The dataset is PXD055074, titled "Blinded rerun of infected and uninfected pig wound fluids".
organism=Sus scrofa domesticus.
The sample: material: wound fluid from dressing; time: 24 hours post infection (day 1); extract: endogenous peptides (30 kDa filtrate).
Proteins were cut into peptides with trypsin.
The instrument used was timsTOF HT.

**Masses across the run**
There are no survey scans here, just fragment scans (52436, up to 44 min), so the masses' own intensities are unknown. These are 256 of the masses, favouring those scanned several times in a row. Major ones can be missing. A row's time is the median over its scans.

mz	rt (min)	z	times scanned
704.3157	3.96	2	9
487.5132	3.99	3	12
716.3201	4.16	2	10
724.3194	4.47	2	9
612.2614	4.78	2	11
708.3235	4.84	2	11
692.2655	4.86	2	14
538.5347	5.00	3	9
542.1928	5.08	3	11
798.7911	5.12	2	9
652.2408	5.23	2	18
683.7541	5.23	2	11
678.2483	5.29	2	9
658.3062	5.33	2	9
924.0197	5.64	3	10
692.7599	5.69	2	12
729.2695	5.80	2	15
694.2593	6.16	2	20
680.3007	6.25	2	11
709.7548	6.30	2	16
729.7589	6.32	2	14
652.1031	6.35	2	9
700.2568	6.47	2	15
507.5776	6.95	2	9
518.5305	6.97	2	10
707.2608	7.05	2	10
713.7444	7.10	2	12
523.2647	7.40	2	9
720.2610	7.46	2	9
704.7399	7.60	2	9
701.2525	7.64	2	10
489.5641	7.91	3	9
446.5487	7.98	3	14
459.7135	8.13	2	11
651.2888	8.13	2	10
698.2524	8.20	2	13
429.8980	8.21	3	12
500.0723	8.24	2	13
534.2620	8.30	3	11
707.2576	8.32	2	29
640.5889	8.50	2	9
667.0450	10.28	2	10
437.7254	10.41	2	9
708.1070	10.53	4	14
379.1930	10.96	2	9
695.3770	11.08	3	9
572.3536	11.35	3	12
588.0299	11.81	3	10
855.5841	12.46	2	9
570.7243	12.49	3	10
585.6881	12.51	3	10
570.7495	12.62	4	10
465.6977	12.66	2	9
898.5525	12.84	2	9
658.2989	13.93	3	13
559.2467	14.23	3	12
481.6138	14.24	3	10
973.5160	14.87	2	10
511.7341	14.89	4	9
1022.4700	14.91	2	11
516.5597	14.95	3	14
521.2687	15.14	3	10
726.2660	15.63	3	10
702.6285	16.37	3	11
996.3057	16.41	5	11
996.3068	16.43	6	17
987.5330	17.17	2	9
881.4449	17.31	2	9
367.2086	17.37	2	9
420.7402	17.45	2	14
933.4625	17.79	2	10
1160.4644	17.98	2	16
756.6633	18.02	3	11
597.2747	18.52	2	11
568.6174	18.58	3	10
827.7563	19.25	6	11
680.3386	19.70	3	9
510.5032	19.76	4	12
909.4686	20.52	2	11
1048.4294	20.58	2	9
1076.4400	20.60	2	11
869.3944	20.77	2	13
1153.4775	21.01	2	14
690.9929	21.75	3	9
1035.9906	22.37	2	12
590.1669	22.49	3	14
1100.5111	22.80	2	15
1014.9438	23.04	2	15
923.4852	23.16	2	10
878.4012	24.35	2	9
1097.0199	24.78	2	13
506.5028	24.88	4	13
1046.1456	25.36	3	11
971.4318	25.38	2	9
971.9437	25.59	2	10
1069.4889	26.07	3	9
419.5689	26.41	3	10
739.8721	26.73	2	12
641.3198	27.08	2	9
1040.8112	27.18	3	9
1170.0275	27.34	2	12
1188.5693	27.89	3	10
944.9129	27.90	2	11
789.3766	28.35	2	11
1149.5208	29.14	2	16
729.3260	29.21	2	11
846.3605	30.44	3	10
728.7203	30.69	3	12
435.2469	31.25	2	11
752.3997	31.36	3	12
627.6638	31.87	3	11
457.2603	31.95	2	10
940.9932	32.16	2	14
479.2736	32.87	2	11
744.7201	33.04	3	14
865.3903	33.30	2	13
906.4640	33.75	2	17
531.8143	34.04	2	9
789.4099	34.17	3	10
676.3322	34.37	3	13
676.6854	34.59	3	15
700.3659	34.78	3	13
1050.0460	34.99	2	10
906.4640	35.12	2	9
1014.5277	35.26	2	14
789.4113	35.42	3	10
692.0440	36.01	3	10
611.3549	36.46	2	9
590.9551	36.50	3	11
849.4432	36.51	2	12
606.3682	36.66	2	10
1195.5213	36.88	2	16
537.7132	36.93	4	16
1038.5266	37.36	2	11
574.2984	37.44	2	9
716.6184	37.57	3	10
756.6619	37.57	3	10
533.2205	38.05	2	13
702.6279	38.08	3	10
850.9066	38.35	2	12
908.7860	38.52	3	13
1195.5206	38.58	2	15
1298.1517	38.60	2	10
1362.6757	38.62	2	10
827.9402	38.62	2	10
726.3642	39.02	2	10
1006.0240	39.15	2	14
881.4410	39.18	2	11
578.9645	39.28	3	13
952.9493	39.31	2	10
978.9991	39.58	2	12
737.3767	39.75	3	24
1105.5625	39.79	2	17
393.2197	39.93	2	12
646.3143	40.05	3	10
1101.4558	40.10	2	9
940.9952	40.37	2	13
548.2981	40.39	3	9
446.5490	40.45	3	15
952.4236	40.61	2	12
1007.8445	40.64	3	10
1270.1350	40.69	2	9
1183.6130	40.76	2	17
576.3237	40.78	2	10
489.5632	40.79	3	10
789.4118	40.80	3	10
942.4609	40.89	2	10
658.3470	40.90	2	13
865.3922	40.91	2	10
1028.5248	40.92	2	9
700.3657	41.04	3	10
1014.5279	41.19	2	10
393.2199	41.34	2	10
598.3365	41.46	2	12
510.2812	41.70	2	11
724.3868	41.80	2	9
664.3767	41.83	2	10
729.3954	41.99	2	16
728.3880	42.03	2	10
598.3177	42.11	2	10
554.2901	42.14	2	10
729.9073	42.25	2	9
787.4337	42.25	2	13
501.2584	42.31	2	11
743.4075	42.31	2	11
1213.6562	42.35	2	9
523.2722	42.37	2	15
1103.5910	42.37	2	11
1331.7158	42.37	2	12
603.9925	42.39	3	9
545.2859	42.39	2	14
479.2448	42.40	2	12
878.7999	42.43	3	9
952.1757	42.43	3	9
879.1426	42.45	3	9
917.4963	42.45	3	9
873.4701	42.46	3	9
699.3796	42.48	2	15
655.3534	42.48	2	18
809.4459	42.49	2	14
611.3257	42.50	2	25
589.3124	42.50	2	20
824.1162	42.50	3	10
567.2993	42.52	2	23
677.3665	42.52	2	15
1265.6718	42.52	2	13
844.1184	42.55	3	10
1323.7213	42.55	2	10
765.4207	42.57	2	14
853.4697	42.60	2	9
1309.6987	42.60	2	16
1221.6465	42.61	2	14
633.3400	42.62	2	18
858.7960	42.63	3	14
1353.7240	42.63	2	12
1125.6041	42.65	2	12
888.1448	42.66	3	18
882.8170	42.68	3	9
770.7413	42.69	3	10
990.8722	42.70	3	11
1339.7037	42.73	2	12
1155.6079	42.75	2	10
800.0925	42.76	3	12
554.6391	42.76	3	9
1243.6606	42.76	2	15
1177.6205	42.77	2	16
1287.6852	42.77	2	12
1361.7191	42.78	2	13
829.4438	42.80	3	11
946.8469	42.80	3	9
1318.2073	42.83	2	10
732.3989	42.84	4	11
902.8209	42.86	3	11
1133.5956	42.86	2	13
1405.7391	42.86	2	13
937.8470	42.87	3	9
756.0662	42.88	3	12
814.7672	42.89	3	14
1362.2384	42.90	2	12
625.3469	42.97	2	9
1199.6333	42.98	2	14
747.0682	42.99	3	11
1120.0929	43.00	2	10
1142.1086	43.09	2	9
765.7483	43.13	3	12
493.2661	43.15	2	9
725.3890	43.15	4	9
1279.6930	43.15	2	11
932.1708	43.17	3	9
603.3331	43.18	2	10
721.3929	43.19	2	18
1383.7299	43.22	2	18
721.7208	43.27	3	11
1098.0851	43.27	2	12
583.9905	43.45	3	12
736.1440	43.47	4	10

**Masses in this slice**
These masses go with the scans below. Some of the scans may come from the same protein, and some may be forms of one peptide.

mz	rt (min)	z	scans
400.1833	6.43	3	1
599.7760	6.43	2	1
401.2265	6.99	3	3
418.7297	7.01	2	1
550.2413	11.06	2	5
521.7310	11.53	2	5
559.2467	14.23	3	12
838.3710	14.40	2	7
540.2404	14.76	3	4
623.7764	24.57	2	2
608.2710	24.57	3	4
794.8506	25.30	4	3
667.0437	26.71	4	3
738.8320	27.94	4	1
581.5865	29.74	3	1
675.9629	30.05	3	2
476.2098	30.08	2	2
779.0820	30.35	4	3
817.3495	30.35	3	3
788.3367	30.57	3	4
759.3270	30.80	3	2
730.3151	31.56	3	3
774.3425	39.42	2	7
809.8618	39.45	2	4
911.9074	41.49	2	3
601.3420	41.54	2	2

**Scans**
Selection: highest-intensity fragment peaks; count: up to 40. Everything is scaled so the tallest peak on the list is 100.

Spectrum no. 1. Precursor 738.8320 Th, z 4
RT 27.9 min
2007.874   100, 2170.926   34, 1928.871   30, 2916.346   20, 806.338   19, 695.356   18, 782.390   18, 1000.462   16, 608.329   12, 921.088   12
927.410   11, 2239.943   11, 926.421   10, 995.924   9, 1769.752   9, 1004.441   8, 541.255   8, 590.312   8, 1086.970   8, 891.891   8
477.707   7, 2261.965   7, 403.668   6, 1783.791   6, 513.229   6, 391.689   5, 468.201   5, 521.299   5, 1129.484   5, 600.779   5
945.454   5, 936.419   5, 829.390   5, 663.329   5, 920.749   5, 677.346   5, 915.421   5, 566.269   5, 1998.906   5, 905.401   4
Fragment matches: b9(2+) (403.668), b10-18(2+) (468.201), y5 (521.299), y6-18 (590.312), y6 (608.329), y7-18 (677.346), y7 (695.356), y8 (782.390), b9 (806.338), y27(3+) (905.401), b27(3+) (920.749), b27(3+) M+1 (921.088), y17-18(2+) (927.410), y17(2+) (936.419), y9 (945.454), y19(2+) (1000.462), b20(2+) (1004.441), b22(2+) (1129.484), y18 (1928.871), b20 (2007.874), b21 (2170.926), b22-18 (2239.943), y21 (2261.965)
Candidate: THPGGPGSDFAGFFHPDGPEYSSSSKISS
Probability correct: 90%
Could also be: nothing close
Source protein: Fibrinogen alpha chain (A0A8D0SKY3)

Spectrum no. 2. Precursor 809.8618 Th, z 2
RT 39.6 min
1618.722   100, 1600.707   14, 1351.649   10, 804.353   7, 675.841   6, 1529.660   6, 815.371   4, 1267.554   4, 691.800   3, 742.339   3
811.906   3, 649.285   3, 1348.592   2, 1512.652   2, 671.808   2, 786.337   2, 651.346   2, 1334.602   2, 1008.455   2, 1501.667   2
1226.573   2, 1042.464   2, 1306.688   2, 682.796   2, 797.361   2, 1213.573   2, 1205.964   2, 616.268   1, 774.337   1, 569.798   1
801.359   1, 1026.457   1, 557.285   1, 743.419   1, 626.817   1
Fragment matches: y14(2+) (671.808), b14-18(2+) (682.796), b14(2+) (691.800), y9-18 (786.337), b7-18 (797.361), prec-17(2+) (801.359), y9 (804.353), b7 (815.371), b10-18 (1008.455), b10 (1026.457), y11 (1042.464), b13 (1267.554), a15 (1501.667), b15-17 (1512.652), b15 (1529.660), prec (1618.722)
Candidate: EFDGKTHPGGPGSDFA
Probability correct: 90%
Could also be: nothing close
Source protein: Fibrinogen alpha chain (A0A8D0SKY3)

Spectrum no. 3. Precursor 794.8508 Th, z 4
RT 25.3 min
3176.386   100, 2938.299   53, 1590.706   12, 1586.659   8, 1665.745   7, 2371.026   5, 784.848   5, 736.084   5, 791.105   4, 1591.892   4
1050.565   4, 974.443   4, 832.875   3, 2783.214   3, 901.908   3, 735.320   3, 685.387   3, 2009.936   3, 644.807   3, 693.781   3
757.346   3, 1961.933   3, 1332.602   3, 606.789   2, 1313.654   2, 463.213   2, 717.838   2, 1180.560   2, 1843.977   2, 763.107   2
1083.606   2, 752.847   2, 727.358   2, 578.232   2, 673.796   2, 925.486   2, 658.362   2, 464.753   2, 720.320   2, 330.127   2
Fragment matches: y6 (658.362), y14-18(2+) (717.838), y16(2+) (832.875), y22 (2371.026), y29 (2938.299), prec (3176.386)
Candidate: THPGGPGSDFAGFFHPDGPEYSSSSKISSHS
Probability correct: 25%
Could also be: nothing close
Source protein: Fibrinogen alpha chain (A0A8D0SKY3), if the peptide is right

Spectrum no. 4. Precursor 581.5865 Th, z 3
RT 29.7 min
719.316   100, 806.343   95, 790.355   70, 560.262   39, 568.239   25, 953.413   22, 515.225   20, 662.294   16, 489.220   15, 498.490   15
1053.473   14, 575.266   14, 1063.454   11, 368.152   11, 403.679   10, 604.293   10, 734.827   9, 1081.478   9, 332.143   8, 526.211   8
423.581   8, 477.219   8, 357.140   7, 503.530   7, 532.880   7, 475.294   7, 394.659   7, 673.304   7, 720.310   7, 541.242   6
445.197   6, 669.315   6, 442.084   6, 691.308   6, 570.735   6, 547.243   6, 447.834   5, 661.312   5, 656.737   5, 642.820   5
Relative to scan 1, the neutral mass is about 1209.56 Da lighter. Shared peaks include that scan's b9 and b9(2+). Moved by the same mass: that scan's y18 to 719.316 (y6 here).
Fragment matches: int. PGSD (357.140), y3 (368.152), b9(2+) (403.679), y4 (515.225), b12(2+) (541.242), b7 (604.293), y5 (662.294), b8-18 (673.304), b8 (691.308), y6 (719.316), y7 (790.355), b9 (806.343), b10 (953.413), a12 (1053.473), b12-18 (1063.454), b12 (1081.478)
Candidate: THPGGPGSDFAGFFHPD
Probability correct: 99%
Could also be: nothing close
Source protein: Fibrinogen alpha chain (A0A8D0SKY3)

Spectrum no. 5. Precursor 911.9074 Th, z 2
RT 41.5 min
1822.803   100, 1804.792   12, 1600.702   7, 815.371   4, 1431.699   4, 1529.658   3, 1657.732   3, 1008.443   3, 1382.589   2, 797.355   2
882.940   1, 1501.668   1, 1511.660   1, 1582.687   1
Relative to scan 2, the neutral mass is about 204.09 Da heavier. The peaks in common include scan 2's b7 and b15. Shifted by that mass: scan 2's y9 to 1008.443 (y11 here).
Fragment matches: y8 (797.355), b7 (815.371), y11 (1008.443), b14 (1382.589), a15 (1501.668), b15-18 (1511.660), b15 (1529.658), b16-18 (1582.687), b16 (1600.702), b17 (1657.732), prec (1822.803)
Candidate: EFDGKTHPGGPGSDFAGF
Probability correct: 90%
Could also be: nothing close
Source protein: Fibrinogen alpha chain (A0A8D0SKY3)

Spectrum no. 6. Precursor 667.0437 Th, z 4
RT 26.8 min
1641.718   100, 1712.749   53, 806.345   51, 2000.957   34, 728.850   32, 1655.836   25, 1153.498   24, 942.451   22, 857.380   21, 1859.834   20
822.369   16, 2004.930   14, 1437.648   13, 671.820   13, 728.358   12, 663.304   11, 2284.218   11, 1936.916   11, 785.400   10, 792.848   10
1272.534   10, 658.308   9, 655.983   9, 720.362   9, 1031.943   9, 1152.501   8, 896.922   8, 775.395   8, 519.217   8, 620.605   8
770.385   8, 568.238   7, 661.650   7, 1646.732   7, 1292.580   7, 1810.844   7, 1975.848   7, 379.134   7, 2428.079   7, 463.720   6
Relative to scan 1, this peptide measures about 287.15 Da lighter. Shared peaks include scan 1's b9. Shifted by that mass, divided by the ion's charge: that scan's y9 to 658.308 (y6 here), y17(2+) to 792.848 (y14(2+) here), y18 to 1641.718 (y15 here).
Fragment matches: y11-18(2+) (568.238), y17(3+) (620.605), y6 (658.308), y14(2+) (792.848), b9 (806.345), y11 (1153.498), y12-18 (1272.534), y13 (1437.648), y15 (1641.718), y16 (1712.749), y17 (1859.834)
Candidate: THPGGPGSDFAGFFHPDGPEYSSSSK
Probability correct: 90%
Could also be: nothing close
Source protein: Fibrinogen alpha chain (A0A8D0SKY3)

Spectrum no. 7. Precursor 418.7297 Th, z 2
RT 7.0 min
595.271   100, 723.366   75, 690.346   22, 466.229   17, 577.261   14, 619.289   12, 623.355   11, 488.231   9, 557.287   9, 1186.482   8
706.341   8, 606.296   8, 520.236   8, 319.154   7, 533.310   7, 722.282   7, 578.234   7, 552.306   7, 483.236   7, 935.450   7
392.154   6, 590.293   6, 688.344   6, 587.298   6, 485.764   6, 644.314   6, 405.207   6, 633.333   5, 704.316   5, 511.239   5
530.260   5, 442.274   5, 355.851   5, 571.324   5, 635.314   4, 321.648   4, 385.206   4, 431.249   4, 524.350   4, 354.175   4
Fragment matches: y4 (466.229), int. KEFD (520.236), y5-18 (577.261), y5 (595.271), b6 (690.346), y6-17 (706.341), y6 (723.366)
Candidate: LKEFDGK
Probability correct: 99%
Could also be: nothing close
Source protein: Fibrinogen alpha chain (A0A8D0SKY3)

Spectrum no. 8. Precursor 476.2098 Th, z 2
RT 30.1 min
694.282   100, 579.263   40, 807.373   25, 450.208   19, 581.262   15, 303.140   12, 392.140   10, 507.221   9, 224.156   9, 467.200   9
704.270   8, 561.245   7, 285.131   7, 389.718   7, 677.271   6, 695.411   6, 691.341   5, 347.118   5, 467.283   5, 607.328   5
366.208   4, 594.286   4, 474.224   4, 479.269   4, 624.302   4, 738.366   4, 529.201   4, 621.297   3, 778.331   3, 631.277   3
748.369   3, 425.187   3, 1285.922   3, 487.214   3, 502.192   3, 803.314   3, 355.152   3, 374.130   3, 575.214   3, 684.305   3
Fragment matches: y2 (303.140), y3 (450.208), prec-18(2+) (467.200), y4-18 (561.245), y4 (579.263), b6-18 (631.277), y5 (694.282), b7-18 (778.331), y6 (807.373)
Candidate: GSLDEFFH
Probability correct: 99%
Could also be: nothing close
Source protein: Fibrinogen alpha chain (A0A8D0SKY3)

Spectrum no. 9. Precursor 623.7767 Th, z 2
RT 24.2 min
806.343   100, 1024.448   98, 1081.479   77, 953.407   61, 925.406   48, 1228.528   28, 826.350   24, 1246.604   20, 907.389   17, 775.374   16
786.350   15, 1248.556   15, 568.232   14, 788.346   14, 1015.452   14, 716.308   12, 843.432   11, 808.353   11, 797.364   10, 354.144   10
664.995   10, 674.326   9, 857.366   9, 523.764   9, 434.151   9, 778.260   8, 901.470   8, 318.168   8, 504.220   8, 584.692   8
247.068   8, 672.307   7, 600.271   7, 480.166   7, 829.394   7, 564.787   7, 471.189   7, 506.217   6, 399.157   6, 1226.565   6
Compared with scan 4, this peptide measures about 496.20 Da lighter. The peaks in common include scan 4's b9, b10 and b12.
Fragment matches: b9-18 (788.346), b9 (806.343), b10 (953.407), b11 (1024.448), b12 (1081.479)
Candidate: THPGGPGSDFAGF
Probability correct: 60%
Could also be: nothing close
Source protein: Fibrinogen alpha chain (A0A8D0SKY3), if the peptide is right

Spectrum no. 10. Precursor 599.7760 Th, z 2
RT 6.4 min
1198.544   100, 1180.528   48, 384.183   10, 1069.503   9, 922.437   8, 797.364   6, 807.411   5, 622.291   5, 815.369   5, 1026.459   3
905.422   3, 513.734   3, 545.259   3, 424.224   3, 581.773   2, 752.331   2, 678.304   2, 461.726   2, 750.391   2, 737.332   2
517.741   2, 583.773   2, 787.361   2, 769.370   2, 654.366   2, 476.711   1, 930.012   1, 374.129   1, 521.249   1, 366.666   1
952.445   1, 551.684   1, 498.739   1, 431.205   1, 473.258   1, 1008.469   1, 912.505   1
Against scan 2, this peptide measures about 420.17 Da lighter. Recurring here: that scan's b7 and b10. Shifted by that mass, divided by the ion's charge: scan 2's y9 to 384.183 (y5 here), y11 to 622.291 (y7 here), y14(2+) to 461.726 (y10(2+) here).
Fragment matches: b3-18 (374.129), y5 (384.183), y10(2+) (461.726), b9-17(2+) (476.711), b10(2+) (513.734), y6 (521.249), y7 (622.291), b6 (678.304), y8 (750.391), b7-18 (797.364), y9 (807.411), b7 (815.369), y10-17 (905.422), y10 (922.437), b10-18 (1008.469), b10 (1026.459), y11 (1069.503), prec (1198.544)
Candidate: EFDGKTHPGGPG
Probability correct: 99%
Could also be: nothing close
Source protein: Fibrinogen alpha chain (A0A8D0SKY3)

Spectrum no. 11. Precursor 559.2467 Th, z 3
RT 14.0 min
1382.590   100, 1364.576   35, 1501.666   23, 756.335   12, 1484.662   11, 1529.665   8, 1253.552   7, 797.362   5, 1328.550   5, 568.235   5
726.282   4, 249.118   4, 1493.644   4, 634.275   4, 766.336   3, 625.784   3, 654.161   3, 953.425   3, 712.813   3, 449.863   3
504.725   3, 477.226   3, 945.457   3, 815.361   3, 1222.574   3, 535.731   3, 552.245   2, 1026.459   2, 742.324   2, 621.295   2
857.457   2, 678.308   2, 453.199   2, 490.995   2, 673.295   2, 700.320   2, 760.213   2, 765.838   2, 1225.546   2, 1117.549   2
Against scan 2, this peptide measures about 57.01 Da heavier. Shared peaks include that scan's b7, b10 and b15. Moved by the same mass, divided by the ion's charge: scan 2's y14(2+) to 700.320 (y15(2+) here).
Fragment matches: b10-18(2+) (504.725), b6 (678.308), y15(2+) (700.320), b15-18(2+) (756.335), b7-18 (797.362), b7 (815.361), b10 (1026.459), b14-18 (1364.576), b14 (1382.590), a15 (1501.666), b15 (1529.665)
Candidate: EFDGKTHPGGPGSDFAG
Probability correct: 80%
Could also be: nothing close
Source protein: Fibrinogen alpha chain (A0A8D0SKY3), if the peptide is right

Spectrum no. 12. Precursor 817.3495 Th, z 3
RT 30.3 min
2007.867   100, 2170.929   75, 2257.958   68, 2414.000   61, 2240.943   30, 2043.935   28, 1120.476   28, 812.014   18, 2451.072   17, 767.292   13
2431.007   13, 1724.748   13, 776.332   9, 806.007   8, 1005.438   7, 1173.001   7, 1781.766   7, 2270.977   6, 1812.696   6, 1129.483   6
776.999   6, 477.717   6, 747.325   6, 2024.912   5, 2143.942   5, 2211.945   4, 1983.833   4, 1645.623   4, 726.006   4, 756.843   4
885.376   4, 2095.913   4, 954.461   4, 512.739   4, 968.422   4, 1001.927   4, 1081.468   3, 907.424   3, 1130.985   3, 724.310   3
Compared with scan 1, this peptide measures about 502.27 Da lighter. The peaks in common include scan 1's b20, b21 and b22(2+).
Fragment matches: b15(2+) (756.843), b12 (1081.468), b22-18(2+) (1120.476), b22(2+) (1129.483), b23(2+) (1173.001), b17 (1724.748), b18 (1781.766), b20 (2007.867), b21 (2170.929), y22 (2211.945), b22 (2257.958)
Candidate: THPGGPGSDFAGFFHPDGPEYSSS
Probability correct: 80%
Could also be: nothing close
Source protein: Fibrinogen alpha chain (A0A8D0SKY3), if the peptide is right

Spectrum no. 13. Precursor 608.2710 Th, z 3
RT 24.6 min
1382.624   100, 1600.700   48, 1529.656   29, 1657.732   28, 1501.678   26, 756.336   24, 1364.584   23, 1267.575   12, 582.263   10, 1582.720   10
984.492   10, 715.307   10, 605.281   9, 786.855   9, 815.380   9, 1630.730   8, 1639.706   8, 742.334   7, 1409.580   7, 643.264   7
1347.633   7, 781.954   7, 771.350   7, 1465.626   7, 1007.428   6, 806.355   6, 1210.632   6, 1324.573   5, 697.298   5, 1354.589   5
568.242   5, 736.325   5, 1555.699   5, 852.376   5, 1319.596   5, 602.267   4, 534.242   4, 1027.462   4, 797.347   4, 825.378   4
Fragment matches: b12-17(2+) (582.263), prec-18(3+) (602.267), y6 (643.264), b15-18(2+) (756.336), y8 (797.347), b7 (815.380), b13 (1267.575), b14-18 (1364.584), b14 (1382.624), a15 (1501.678), b15 (1529.656), b16-18 (1582.720), b16 (1600.700), b17-18 (1639.706), b17 (1657.732)
Candidate: EFDGKTHPGGPGSDFAGF
Probability correct: 50%
Could also be: nothing close
Source protein: Fibrinogen alpha chain (A0A8D0SKY3), if the peptide is right

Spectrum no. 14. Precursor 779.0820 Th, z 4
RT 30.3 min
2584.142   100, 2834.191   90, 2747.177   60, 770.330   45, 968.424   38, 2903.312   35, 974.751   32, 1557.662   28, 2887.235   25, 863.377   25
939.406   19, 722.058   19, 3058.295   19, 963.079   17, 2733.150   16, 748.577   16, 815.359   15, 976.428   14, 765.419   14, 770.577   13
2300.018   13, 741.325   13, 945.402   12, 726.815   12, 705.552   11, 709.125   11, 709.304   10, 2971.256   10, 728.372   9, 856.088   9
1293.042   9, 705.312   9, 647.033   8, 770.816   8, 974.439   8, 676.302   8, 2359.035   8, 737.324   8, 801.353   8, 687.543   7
Fragment matches: b7 (815.359), b27(3+) (945.402), b19(2+) (976.428), b26 (2747.177), b27 (2834.191)
Candidate: EFDGKTHPGGPGSDFAGFFHPDGPEYSSSS
Probability correct: 35%
Could also be: nothing close
Source protein: Fibrinogen alpha chain (A0A8D0SKY3), if the peptide is right

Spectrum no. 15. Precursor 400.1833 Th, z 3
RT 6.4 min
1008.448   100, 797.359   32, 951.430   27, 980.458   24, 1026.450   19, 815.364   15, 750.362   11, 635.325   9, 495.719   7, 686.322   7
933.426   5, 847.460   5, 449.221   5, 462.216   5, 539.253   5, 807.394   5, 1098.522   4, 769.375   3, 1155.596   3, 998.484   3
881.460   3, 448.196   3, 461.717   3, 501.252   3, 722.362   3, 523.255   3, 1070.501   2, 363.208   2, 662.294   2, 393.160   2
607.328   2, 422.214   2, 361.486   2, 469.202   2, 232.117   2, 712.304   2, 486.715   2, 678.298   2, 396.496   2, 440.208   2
Fragment matches: b8-17(2+) (448.196), y10(2+) (461.717), b6 (678.298), b7-18 (797.359), b7 (815.364), b9-18 (951.430), b10-18 (1008.448), b10 (1026.450)
Candidate: EFDGKTHPGGPG
Probability correct: 45%
Could also be: nothing close
Source protein: Fibrinogen alpha chain (A0A8D0SKY3), if the peptide is right

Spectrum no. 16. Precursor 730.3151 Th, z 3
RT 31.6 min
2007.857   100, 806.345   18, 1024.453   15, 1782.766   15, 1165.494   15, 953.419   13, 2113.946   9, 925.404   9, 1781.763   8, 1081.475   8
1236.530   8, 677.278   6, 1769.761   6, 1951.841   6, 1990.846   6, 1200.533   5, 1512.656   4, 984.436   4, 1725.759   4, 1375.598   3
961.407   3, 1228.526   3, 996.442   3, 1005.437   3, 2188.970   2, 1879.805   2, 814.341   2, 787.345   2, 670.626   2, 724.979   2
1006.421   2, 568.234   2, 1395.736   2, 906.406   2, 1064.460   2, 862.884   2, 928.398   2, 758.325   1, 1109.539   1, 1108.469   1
Compared with scan 4, this peptide measures about 446.19 Da heavier. Recurring here: scan 4's b9, b10 and b12. Moved by the same mass: scan 4's y3 to 814.341 (y7 here), y4 to 961.407 (y8 here), y5 to 1108.469 (y9 here), y6 to 1165.494 (y10 here), y7 to 1236.530 (y11 here).
Fragment matches: y6 (677.278), b9 (806.345), y7 (814.341), b17(2+) (862.884), b10 (953.419), y8 (961.407), b11-18 (1006.421), b11 (1024.453), b12 (1081.475), y9 (1108.469), y10 (1165.494), b13 (1228.526), y11 (1236.530), b14 (1375.598), b15 (1512.656), b18 (1781.763), b18 M+1 (1782.766), b20 (2007.857)
Candidate: THPGGPGSDFAGFFHPDGPEY
Probability correct: 99%
Could also be: nothing close
Source protein: Fibrinogen alpha chain (A0A8D0SKY3)

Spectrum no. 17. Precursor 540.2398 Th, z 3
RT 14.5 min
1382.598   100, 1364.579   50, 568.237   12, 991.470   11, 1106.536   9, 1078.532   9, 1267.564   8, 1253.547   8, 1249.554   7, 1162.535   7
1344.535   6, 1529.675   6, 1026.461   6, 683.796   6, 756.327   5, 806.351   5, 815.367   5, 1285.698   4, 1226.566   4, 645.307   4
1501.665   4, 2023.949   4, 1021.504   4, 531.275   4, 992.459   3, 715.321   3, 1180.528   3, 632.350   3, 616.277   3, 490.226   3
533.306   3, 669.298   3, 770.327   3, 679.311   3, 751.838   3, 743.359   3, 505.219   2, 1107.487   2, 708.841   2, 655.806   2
Fragment matches: b10-17(2+) (505.219), b15-18(2+) (756.327), b7 (815.367), b10 (1026.461), b12-18 (1162.535), b12 (1180.528), b13-18 (1249.554), b13 (1267.564), b14-18 (1364.579), b14 (1382.598), a15 (1501.665), b15 (1529.675)
Candidate: EFDGKTHPGGPGSDFA
Probability correct: 30%
Could also be: nothing close
Source protein: Fibrinogen alpha chain (A0A8D0SKY3), if the peptide is right

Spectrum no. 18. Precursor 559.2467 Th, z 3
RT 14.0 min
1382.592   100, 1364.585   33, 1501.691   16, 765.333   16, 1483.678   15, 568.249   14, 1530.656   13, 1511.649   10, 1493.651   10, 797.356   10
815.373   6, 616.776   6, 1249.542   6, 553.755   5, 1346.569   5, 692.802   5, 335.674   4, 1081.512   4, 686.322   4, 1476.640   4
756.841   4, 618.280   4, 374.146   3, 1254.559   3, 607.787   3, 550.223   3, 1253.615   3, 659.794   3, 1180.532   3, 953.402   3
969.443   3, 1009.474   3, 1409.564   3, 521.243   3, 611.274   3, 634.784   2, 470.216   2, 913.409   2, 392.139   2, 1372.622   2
Fragment matches: b3 (392.139), b11-17(2+) (553.755), b15(2+) (765.333), b7-18 (797.356), b7 (815.373), b9 (969.443), b12 (1180.532), b13-18 (1249.542), b14-18 (1364.585), b14 (1382.592), b15-18 (1511.649)
Candidate: EFDGKTHPGGPGSDFAG
Probability correct: 75%
Could also be: nothing close
Source protein: Fibrinogen alpha chain (A0A8D0SKY3), if the peptide is right

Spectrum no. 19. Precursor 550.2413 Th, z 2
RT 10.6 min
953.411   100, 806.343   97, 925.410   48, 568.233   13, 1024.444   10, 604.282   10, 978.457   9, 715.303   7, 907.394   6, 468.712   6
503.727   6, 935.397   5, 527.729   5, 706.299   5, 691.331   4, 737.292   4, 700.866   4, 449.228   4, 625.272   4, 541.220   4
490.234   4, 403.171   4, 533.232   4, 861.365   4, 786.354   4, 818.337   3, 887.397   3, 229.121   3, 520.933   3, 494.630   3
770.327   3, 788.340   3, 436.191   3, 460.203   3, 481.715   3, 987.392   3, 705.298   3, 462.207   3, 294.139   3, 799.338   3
Relative to scan 4, the neutral mass is about 643.27 Da lighter. Shared peaks include scan 4's b7, b9 and b10.
Fragment matches: y3 (294.139), b11-18(2+) (503.727), b7 (604.282), b9-18 (788.340), b9 (806.343), y10 (861.365), a10 (925.410), b10-18 (935.397), b10 (953.411), b11 (1024.444)
Candidate: THPGGPGSDFAG
Probability correct: 75%
Could also be: nothing close
Source protein: Fibrinogen alpha chain (A0A8D0SKY3), if the peptide is right

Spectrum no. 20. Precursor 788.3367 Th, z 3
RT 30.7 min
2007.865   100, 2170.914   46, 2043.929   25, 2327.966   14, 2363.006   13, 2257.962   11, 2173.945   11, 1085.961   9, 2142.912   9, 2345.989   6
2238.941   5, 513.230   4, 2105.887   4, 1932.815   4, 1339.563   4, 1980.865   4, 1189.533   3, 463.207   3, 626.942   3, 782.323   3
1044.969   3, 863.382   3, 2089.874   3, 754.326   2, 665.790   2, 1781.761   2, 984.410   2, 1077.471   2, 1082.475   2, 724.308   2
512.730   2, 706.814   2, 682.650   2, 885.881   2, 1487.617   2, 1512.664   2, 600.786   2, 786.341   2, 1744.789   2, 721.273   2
Against scan 16, this peptide measures about 174.06 Da heavier. Recurring here: scan 16's b15, b18 and b20. Moved by the same mass: scan 16's y10 to 1339.563 (y12 here).
Fragment matches: b11(2+) (512.730), prec-18(3+) (782.323), b21(2+) (1085.961), y12 (1339.563), b15 (1512.664), b18 (1781.761), b20 (2007.865), b21 (2170.914), b22 (2257.962), prec (2363.006)
Candidate: THPGGPGSDFAGFFHPDGPEYSS
Probability correct: 60%
Could also be: nothing close
Source protein: Fibrinogen alpha chain (A0A8D0SKY3), if the peptide is right

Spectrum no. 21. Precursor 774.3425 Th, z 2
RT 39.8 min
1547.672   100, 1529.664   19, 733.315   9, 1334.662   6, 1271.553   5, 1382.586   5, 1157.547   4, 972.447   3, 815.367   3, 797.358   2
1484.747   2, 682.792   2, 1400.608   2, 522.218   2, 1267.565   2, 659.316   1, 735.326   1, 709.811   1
Relative to scan 2, this peptide measures about 71.04 Da lighter. Recurring here: that scan's b7 and b13. Shifted by that mass: that scan's y9 to 733.315 (y8 here).
Fragment matches: y5 (522.218), b14-18(2+) (682.792), y14(2+) (709.811), y8 (733.315), b7-18 (797.358), b7 (815.367), b13 (1267.565), y13 (1271.553), b14 (1382.586), y14-18 (1400.608), prec (1547.672)
Candidate: EFDGKTHPGGPGSDF
Probability correct: 90%
Could also be: nothing close
Source protein: Fibrinogen alpha chain (A0A8D0SKY3)

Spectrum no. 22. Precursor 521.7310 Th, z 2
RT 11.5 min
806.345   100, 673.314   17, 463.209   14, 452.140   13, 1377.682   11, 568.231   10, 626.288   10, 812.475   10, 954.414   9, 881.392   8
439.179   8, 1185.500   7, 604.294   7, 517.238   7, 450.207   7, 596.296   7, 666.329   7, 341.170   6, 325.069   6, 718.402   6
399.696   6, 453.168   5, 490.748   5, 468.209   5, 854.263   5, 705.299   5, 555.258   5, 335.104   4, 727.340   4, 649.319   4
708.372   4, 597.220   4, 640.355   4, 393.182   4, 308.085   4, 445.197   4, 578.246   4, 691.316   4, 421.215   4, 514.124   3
Compared with scan 4, the neutral mass is about 700.29 Da lighter. Recurring here: scan 4's b7, b8 and b9.
Fragment matches: b4 (393.182), y4 (439.179), b5 (450.207), b10-18(2+) (468.209), b7 (604.294), b8-18 (673.314), b8 (691.316), b9 (806.345)
Candidate: THPGGPGSDFA
Probability correct: 98%
Could also be: nothing close
Source protein: Fibrinogen alpha chain (A0A8D0SKY3)

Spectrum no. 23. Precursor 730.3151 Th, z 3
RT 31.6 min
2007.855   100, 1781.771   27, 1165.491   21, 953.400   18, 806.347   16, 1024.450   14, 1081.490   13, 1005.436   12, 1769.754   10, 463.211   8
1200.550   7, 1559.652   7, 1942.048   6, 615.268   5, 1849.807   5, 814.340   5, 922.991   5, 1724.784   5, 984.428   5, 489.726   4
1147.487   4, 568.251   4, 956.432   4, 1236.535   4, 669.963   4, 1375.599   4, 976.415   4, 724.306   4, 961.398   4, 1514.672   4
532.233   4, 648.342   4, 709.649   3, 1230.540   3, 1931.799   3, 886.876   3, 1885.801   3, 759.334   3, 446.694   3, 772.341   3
The same precursor as scan 16 and at about the same time. Recurring here: scan 16's b12, b14, b18, b20, y7, y8, y10 and y11.
Fragment matches: b12-18(2+) (532.233), prec-18(3+) (724.306), b9 (806.347), y7 (814.340), b10 (953.400), y8 (961.398), b11 (1024.450), b12 (1081.490), y10-18 (1147.487), y10 (1165.491), y11 (1236.535), b14 (1375.599), b18 (1781.771), b20 (2007.855)
Candidate: THPGGPGSDFAGFFHPDGPEY
Probability correct: 90%
Could also be: nothing close
Source protein: Fibrinogen alpha chain (A0A8D0SKY3)

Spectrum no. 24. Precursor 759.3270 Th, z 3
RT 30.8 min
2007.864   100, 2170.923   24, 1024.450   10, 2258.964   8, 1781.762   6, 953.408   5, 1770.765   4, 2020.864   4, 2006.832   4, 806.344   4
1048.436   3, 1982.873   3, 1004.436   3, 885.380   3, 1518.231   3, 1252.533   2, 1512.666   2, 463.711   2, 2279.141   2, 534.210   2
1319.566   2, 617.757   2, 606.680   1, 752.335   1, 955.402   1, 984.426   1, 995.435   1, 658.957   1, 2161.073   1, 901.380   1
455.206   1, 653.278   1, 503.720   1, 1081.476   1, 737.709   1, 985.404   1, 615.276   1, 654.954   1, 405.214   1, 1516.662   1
Compared with scan 16, this peptide measures about 87.04 Da heavier. The peaks in common include that scan's b9, b10, b11, b12, b15, b18 and b20. Shifted by that mass: scan 16's y7 to 901.380 (y8 here), y8 to 1048.436 (y9 here), y10 to 1252.533 (y11 here).
Fragment matches: b11-18(2+) (503.720), y11-18(2+) (617.757), y12-18(2+) (653.278), b9 (806.344), y8 (901.380), b10 (953.408), b20-18(2+) (995.435), b20(2+) (1004.436), b11 (1024.450), y9 (1048.436), b12 (1081.476), y11 (1252.533), b15 (1512.666), b18 (1781.762), b20 (2007.864), b21 (2170.923)
Candidate: THPGGPGSDFAGFFHPDGPEYS
Probability correct: 90%
Could also be: nothing close
Source protein: Fibrinogen alpha chain (A0A8D0SKY3)

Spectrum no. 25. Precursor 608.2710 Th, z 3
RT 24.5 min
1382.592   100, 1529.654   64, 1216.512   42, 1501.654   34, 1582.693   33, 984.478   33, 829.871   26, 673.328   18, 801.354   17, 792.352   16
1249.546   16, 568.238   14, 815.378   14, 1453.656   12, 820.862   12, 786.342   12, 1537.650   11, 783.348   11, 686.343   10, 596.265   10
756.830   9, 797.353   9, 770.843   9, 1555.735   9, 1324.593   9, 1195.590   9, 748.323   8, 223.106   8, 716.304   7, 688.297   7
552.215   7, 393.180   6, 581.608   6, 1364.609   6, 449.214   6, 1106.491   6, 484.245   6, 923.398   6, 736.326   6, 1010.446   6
Fragment matches: y2 (223.106), b15-17(2+) (756.830), b16-17(2+) (792.352), y8 (797.353), b7 (815.378), b17-17(2+) (820.862), b11-17 (1106.491), b13-18 (1249.546), b14-18 (1364.609), b14 (1382.592), b15 (1529.654), b16-18 (1582.693)
Candidate: EFDGKTHPGGPGSDFAGF
Probability correct: 45%
Could also be: nothing close
Source protein: Fibrinogen alpha chain (A0A8D0SKY3), if the peptide is right

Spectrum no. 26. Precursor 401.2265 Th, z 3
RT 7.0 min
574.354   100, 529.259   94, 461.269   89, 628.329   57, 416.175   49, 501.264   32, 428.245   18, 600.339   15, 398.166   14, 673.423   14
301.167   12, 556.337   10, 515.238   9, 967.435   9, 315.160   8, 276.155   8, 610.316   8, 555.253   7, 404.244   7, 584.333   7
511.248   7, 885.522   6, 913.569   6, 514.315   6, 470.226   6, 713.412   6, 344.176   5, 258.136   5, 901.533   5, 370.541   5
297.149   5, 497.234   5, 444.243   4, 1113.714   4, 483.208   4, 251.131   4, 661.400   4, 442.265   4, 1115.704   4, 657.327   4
Fragment matches: y2 (276.155), b4-18 (398.166), y3 (404.244), b4 (416.175), y8-18(2+) (442.265), y4-17 (444.243), y4 (461.269), a5 (501.264), b5-18 (511.248), b5 (529.259), y5-18 (556.337), y5 (574.354), b6-18 (610.316), b6 (628.329), y6 (673.423), y8 (901.533)
Candidate: GDKDIVIGKEK
Probability correct: 99%
Could also be: nothing close
Source protein: Fibrinogen alpha chain (A0A8D0SKY3)

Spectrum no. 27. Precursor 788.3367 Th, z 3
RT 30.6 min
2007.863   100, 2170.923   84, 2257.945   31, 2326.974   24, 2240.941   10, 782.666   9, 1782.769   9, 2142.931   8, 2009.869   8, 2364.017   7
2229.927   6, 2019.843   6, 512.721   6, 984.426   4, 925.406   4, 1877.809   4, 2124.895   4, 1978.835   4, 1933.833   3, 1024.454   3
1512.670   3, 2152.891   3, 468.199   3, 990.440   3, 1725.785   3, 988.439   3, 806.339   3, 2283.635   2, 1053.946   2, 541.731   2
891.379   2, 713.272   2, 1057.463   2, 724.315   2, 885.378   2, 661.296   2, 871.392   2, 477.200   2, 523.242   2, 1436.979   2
Compared with scan 24, the neutral mass is about 87.03 Da heavier. The peaks in common include that scan's b9, b11, b15, b20 and b21.
Fragment matches: b10-18(2+) (468.199), b10(2+) (477.200), b11(2+) (512.721), prec-17(3+) (782.666), b9 (806.339), b18(2+) (891.379), b11 (1024.454), y21-18(2+) (1053.946), b15 (1512.670), b20 (2007.863), y20-18 (2009.869), y21 (2124.895), a21 (2142.931), b21-18 (2152.891), b21 (2170.923), b22 (2257.945)
Candidate: THPGGPGSDFAGFFHPDGPEYSS
Probability correct: 85%
Could also be: nothing close
Source protein: Fibrinogen alpha chain (A0A8D0SKY3)

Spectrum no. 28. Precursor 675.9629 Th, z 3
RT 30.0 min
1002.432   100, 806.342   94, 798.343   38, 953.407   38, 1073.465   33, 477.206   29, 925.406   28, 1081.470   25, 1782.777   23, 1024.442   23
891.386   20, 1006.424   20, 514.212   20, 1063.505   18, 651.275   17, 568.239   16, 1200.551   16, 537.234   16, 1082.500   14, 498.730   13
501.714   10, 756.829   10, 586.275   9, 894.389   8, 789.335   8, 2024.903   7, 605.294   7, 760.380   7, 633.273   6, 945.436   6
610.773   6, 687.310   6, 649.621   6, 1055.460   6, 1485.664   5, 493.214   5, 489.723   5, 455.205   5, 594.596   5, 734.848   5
Relative to scan 16, this peptide measures about 163.06 Da lighter. Recurring here: scan 16's b9, b10, b11 and b12. Moved by the same mass: scan 16's y6 to 514.212 (y5 here), y7 to 651.275 (y6 here), y8 to 798.343 (y7 here), y10 to 1002.432 (y9 here), y11 to 1073.465 (y10 here).
Fragment matches: b10(2+) (477.206), y9(2+) (501.714), y5 (514.212), y10(2+) (537.234), b7-18 (586.275), y11(2+) (610.773), y6-18 (633.273), y6 (651.275), b15(2+) (756.829), y7 (798.343), b9 (806.342), b18(2+) (891.386), y18(2+) (894.389), b10 (953.407), y9 (1002.432), b11-18 (1006.424), b11 (1024.442), y10-18 (1055.460), y10 (1073.465), b12 (1081.470)
Candidate: THPGGPGSDFAGFFHPDGPE
Probability correct: 90%
Could also be: nothing close
Source protein: Fibrinogen alpha chain (A0A8D0SKY3)

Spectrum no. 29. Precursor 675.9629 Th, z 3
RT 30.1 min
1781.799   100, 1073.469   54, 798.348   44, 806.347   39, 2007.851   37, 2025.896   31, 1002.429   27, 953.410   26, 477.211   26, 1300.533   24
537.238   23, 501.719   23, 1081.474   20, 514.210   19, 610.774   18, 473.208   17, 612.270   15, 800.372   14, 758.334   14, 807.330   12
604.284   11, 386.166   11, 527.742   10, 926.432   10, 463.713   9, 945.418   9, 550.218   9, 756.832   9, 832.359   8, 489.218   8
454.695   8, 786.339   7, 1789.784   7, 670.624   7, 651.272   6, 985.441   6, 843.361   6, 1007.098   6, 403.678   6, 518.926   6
The same precursor as scan 28 and at about the same time. Recurring here: scan 28's y5, y6, y7, y9, y9(2+), y10, y10(2+) and y11(2+).
Fragment matches: b9(2+) (403.678), y8(2+) (473.208), b10(2+) (477.211), y9(2+) (501.719), y5 (514.210), y10(2+) (537.238), b7 (604.284), y11(2+) (610.774), y6 (651.272), b15(2+) (756.832), y7 (798.348), b9 (806.347), y8 (945.418), b10 (953.410), y9 (1002.429), y10 (1073.469), b12 (1081.474), b18 (1781.799)
Candidate: THPGGPGSDFAGFFHPDGPE
Probability correct: 90%
Could also be: nothing close
Source protein: Fibrinogen alpha chain (A0A8D0SKY3)

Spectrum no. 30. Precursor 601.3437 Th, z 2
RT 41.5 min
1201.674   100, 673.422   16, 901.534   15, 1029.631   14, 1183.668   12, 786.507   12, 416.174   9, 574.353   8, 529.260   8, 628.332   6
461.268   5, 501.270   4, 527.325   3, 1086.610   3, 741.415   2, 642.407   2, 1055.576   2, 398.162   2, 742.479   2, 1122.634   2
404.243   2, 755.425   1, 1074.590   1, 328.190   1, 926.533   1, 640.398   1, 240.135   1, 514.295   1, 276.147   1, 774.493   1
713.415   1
The same neutral mass as scan 26, in a different charge state, but 35 min later. Shared peaks include scan 26's b4, b5, b6, y3, y4, y5, y6 and y8.
Fragment matches: b4-18 (398.162), y3 (404.243), b4 (416.174), y4 (461.268), b5 (529.260), y5 (574.353), b6 (628.332), y6 (673.422), a7 (713.415), b7 (741.415), y7 (786.507), y8 (901.534), b9 (926.533), y9 (1029.631), b10 (1055.576), prec (1201.674)
Candidate: GDKDIVIGKEK
Probability correct: 99%
Could also be: nothing close
Source protein: Fibrinogen alpha chain (A0A8D0SKY3)

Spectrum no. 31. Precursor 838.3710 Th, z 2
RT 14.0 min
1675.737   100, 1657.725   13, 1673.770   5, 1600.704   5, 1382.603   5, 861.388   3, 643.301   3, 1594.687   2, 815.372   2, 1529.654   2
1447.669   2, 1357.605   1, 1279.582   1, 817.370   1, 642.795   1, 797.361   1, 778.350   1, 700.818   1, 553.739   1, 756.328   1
Relative to scan 2, this peptide measures about 57.02 Da heavier. Recurring here: that scan's b7 and b15. Moved by the same mass: scan 2's y9 to 861.388 (y10 here).
Fragment matches: b11-17(2+) (553.739), y14(2+) (642.795), b15-18(2+) (756.328), b7-18 (797.361), b7 (815.372), y10 (861.388), b14 (1382.603), b15 (1529.654), b16 (1600.704), prec (1675.737)
Candidate: EFDGKTHPGGPGSDFAG
Probability correct: 90%
Could also be: nothing close
Source protein: Fibrinogen alpha chain (A0A8D0SKY3)

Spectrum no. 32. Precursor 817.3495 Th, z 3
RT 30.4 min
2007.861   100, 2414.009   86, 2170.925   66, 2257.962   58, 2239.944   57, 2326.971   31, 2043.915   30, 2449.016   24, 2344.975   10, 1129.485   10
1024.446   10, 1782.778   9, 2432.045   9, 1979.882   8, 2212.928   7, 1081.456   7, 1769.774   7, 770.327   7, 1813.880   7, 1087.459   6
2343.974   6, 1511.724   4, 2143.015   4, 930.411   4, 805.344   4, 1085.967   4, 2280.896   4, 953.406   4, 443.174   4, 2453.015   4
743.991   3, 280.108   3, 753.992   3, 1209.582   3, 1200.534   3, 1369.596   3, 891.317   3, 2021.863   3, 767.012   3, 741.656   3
Compared with scan 27, this peptide measures about 87.04 Da heavier. Recurring here: scan 27's b11, b20, b21 and b22.
Fragment matches: y4 (443.174), b10 (953.406), b11 (1024.446), b12 (1081.456), b21(2+) (1085.967), b22(2+) (1129.485), b20 (2007.861), b21 (2170.925), b22-18 (2239.944), b22 (2257.962), b23-18 (2326.971), b23 (2344.975)
Candidate: THPGGPGSDFAGFFHPDGPEYSSS
Probability correct: 80%
Could also be: nothing close
Source protein: Fibrinogen alpha chain (A0A8D0SKY3), if the peptide is right

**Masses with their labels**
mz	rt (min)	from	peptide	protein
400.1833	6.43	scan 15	EFDGKTHPGGPG (only a guess)	Fibrinogen alpha chain (A0A8D0SKY3), if the peptide is right
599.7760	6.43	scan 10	EFDGKTHPGGPG	Fibrinogen alpha chain (A0A8D0SKY3)
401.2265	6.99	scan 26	GDKDIVIGKEK	Fibrinogen alpha chain (A0A8D0SKY3)
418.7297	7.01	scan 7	LKEFDGK	Fibrinogen alpha chain (A0A8D0SKY3)
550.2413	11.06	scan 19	THPGGPGSDFAG (uncertain)	Fibrinogen alpha chain (A0A8D0SKY3), if the peptide is right
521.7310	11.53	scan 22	THPGGPGSDFA	Fibrinogen alpha chain (A0A8D0SKY3)
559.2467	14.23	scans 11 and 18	EFDGKTHPGGPGSDFAG (uncertain)	Fibrinogen alpha chain (A0A8D0SKY3), if the peptide is right
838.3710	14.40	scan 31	EFDGKTHPGGPGSDFAG	Fibrinogen alpha chain (A0A8D0SKY3)
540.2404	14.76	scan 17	EFDGKTHPGGPGSDFA (only a guess)	Fibrinogen alpha chain (A0A8D0SKY3), if the peptide is right
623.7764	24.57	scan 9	THPGGPGSDFAGF (uncertain)	Fibrinogen alpha chain (A0A8D0SKY3), if the peptide is right
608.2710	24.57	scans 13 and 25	EFDGKTHPGGPGSDFAGF (only a guess)	Fibrinogen alpha chain (A0A8D0SKY3), if the peptide is right
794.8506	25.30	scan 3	THPGGPGSDFAGFFHPDGPEYSSSSKISSHS (only a guess)	Fibrinogen alpha chain (A0A8D0SKY3), if the peptide is right
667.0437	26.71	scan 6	THPGGPGSDFAGFFHPDGPEYSSSSK	Fibrinogen alpha chain (A0A8D0SKY3)
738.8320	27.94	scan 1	THPGGPGSDFAGFFHPDGPEYSSSSKISS	Fibrinogen alpha chain (A0A8D0SKY3)
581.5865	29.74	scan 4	THPGGPGSDFAGFFHPD	Fibrinogen alpha chain (A0A8D0SKY3)
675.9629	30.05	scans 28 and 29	THPGGPGSDFAGFFHPDGPE	Fibrinogen alpha chain (A0A8D0SKY3)
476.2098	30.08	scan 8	GSLDEFFH	Fibrinogen alpha chain (A0A8D0SKY3)
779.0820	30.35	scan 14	EFDGKTHPGGPGSDFAGFFHPDGPEYSSSS (only a guess)	Fibrinogen alpha chain (A0A8D0SKY3), if the peptide is right
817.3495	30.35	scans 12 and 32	THPGGPGSDFAGFFHPDGPEYSSS (uncertain)	Fibrinogen alpha chain (A0A8D0SKY3), if the peptide is right
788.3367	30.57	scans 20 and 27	THPGGPGSDFAGFFHPDGPEYSS	Fibrinogen alpha chain (A0A8D0SKY3)
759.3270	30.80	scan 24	THPGGPGSDFAGFFHPDGPEYS	Fibrinogen alpha chain (A0A8D0SKY3)
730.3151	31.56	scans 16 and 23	THPGGPGSDFAGFFHPDGPEY	Fibrinogen alpha chain (A0A8D0SKY3)
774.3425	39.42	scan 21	EFDGKTHPGGPGSDF	Fibrinogen alpha chain (A0A8D0SKY3)
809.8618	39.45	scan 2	EFDGKTHPGGPGSDFA	Fibrinogen alpha chain (A0A8D0SKY3)
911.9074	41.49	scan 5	EFDGKTHPGGPGSDFAGF	Fibrinogen alpha chain (A0A8D0SKY3)
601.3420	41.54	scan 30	GDKDIVIGKEK	Fibrinogen alpha chain (A0A8D0SKY3)

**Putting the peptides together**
- Scans 1, 2, 4, 5, 6, 7, 8, 10, 16, 21, 22, 23, 24, 26, 27, 28, 29, 30 and 31: 16 peptides of Fibrinogen alpha chain (A0A8D0SKY3). These scans cover residues 459-469, 527-534 and 555-590 of its 879 residues. Scans 3, 9, 11, 12, 13, 14, 15, 17, 18, 19, 20, 25 and 32 may belong here too.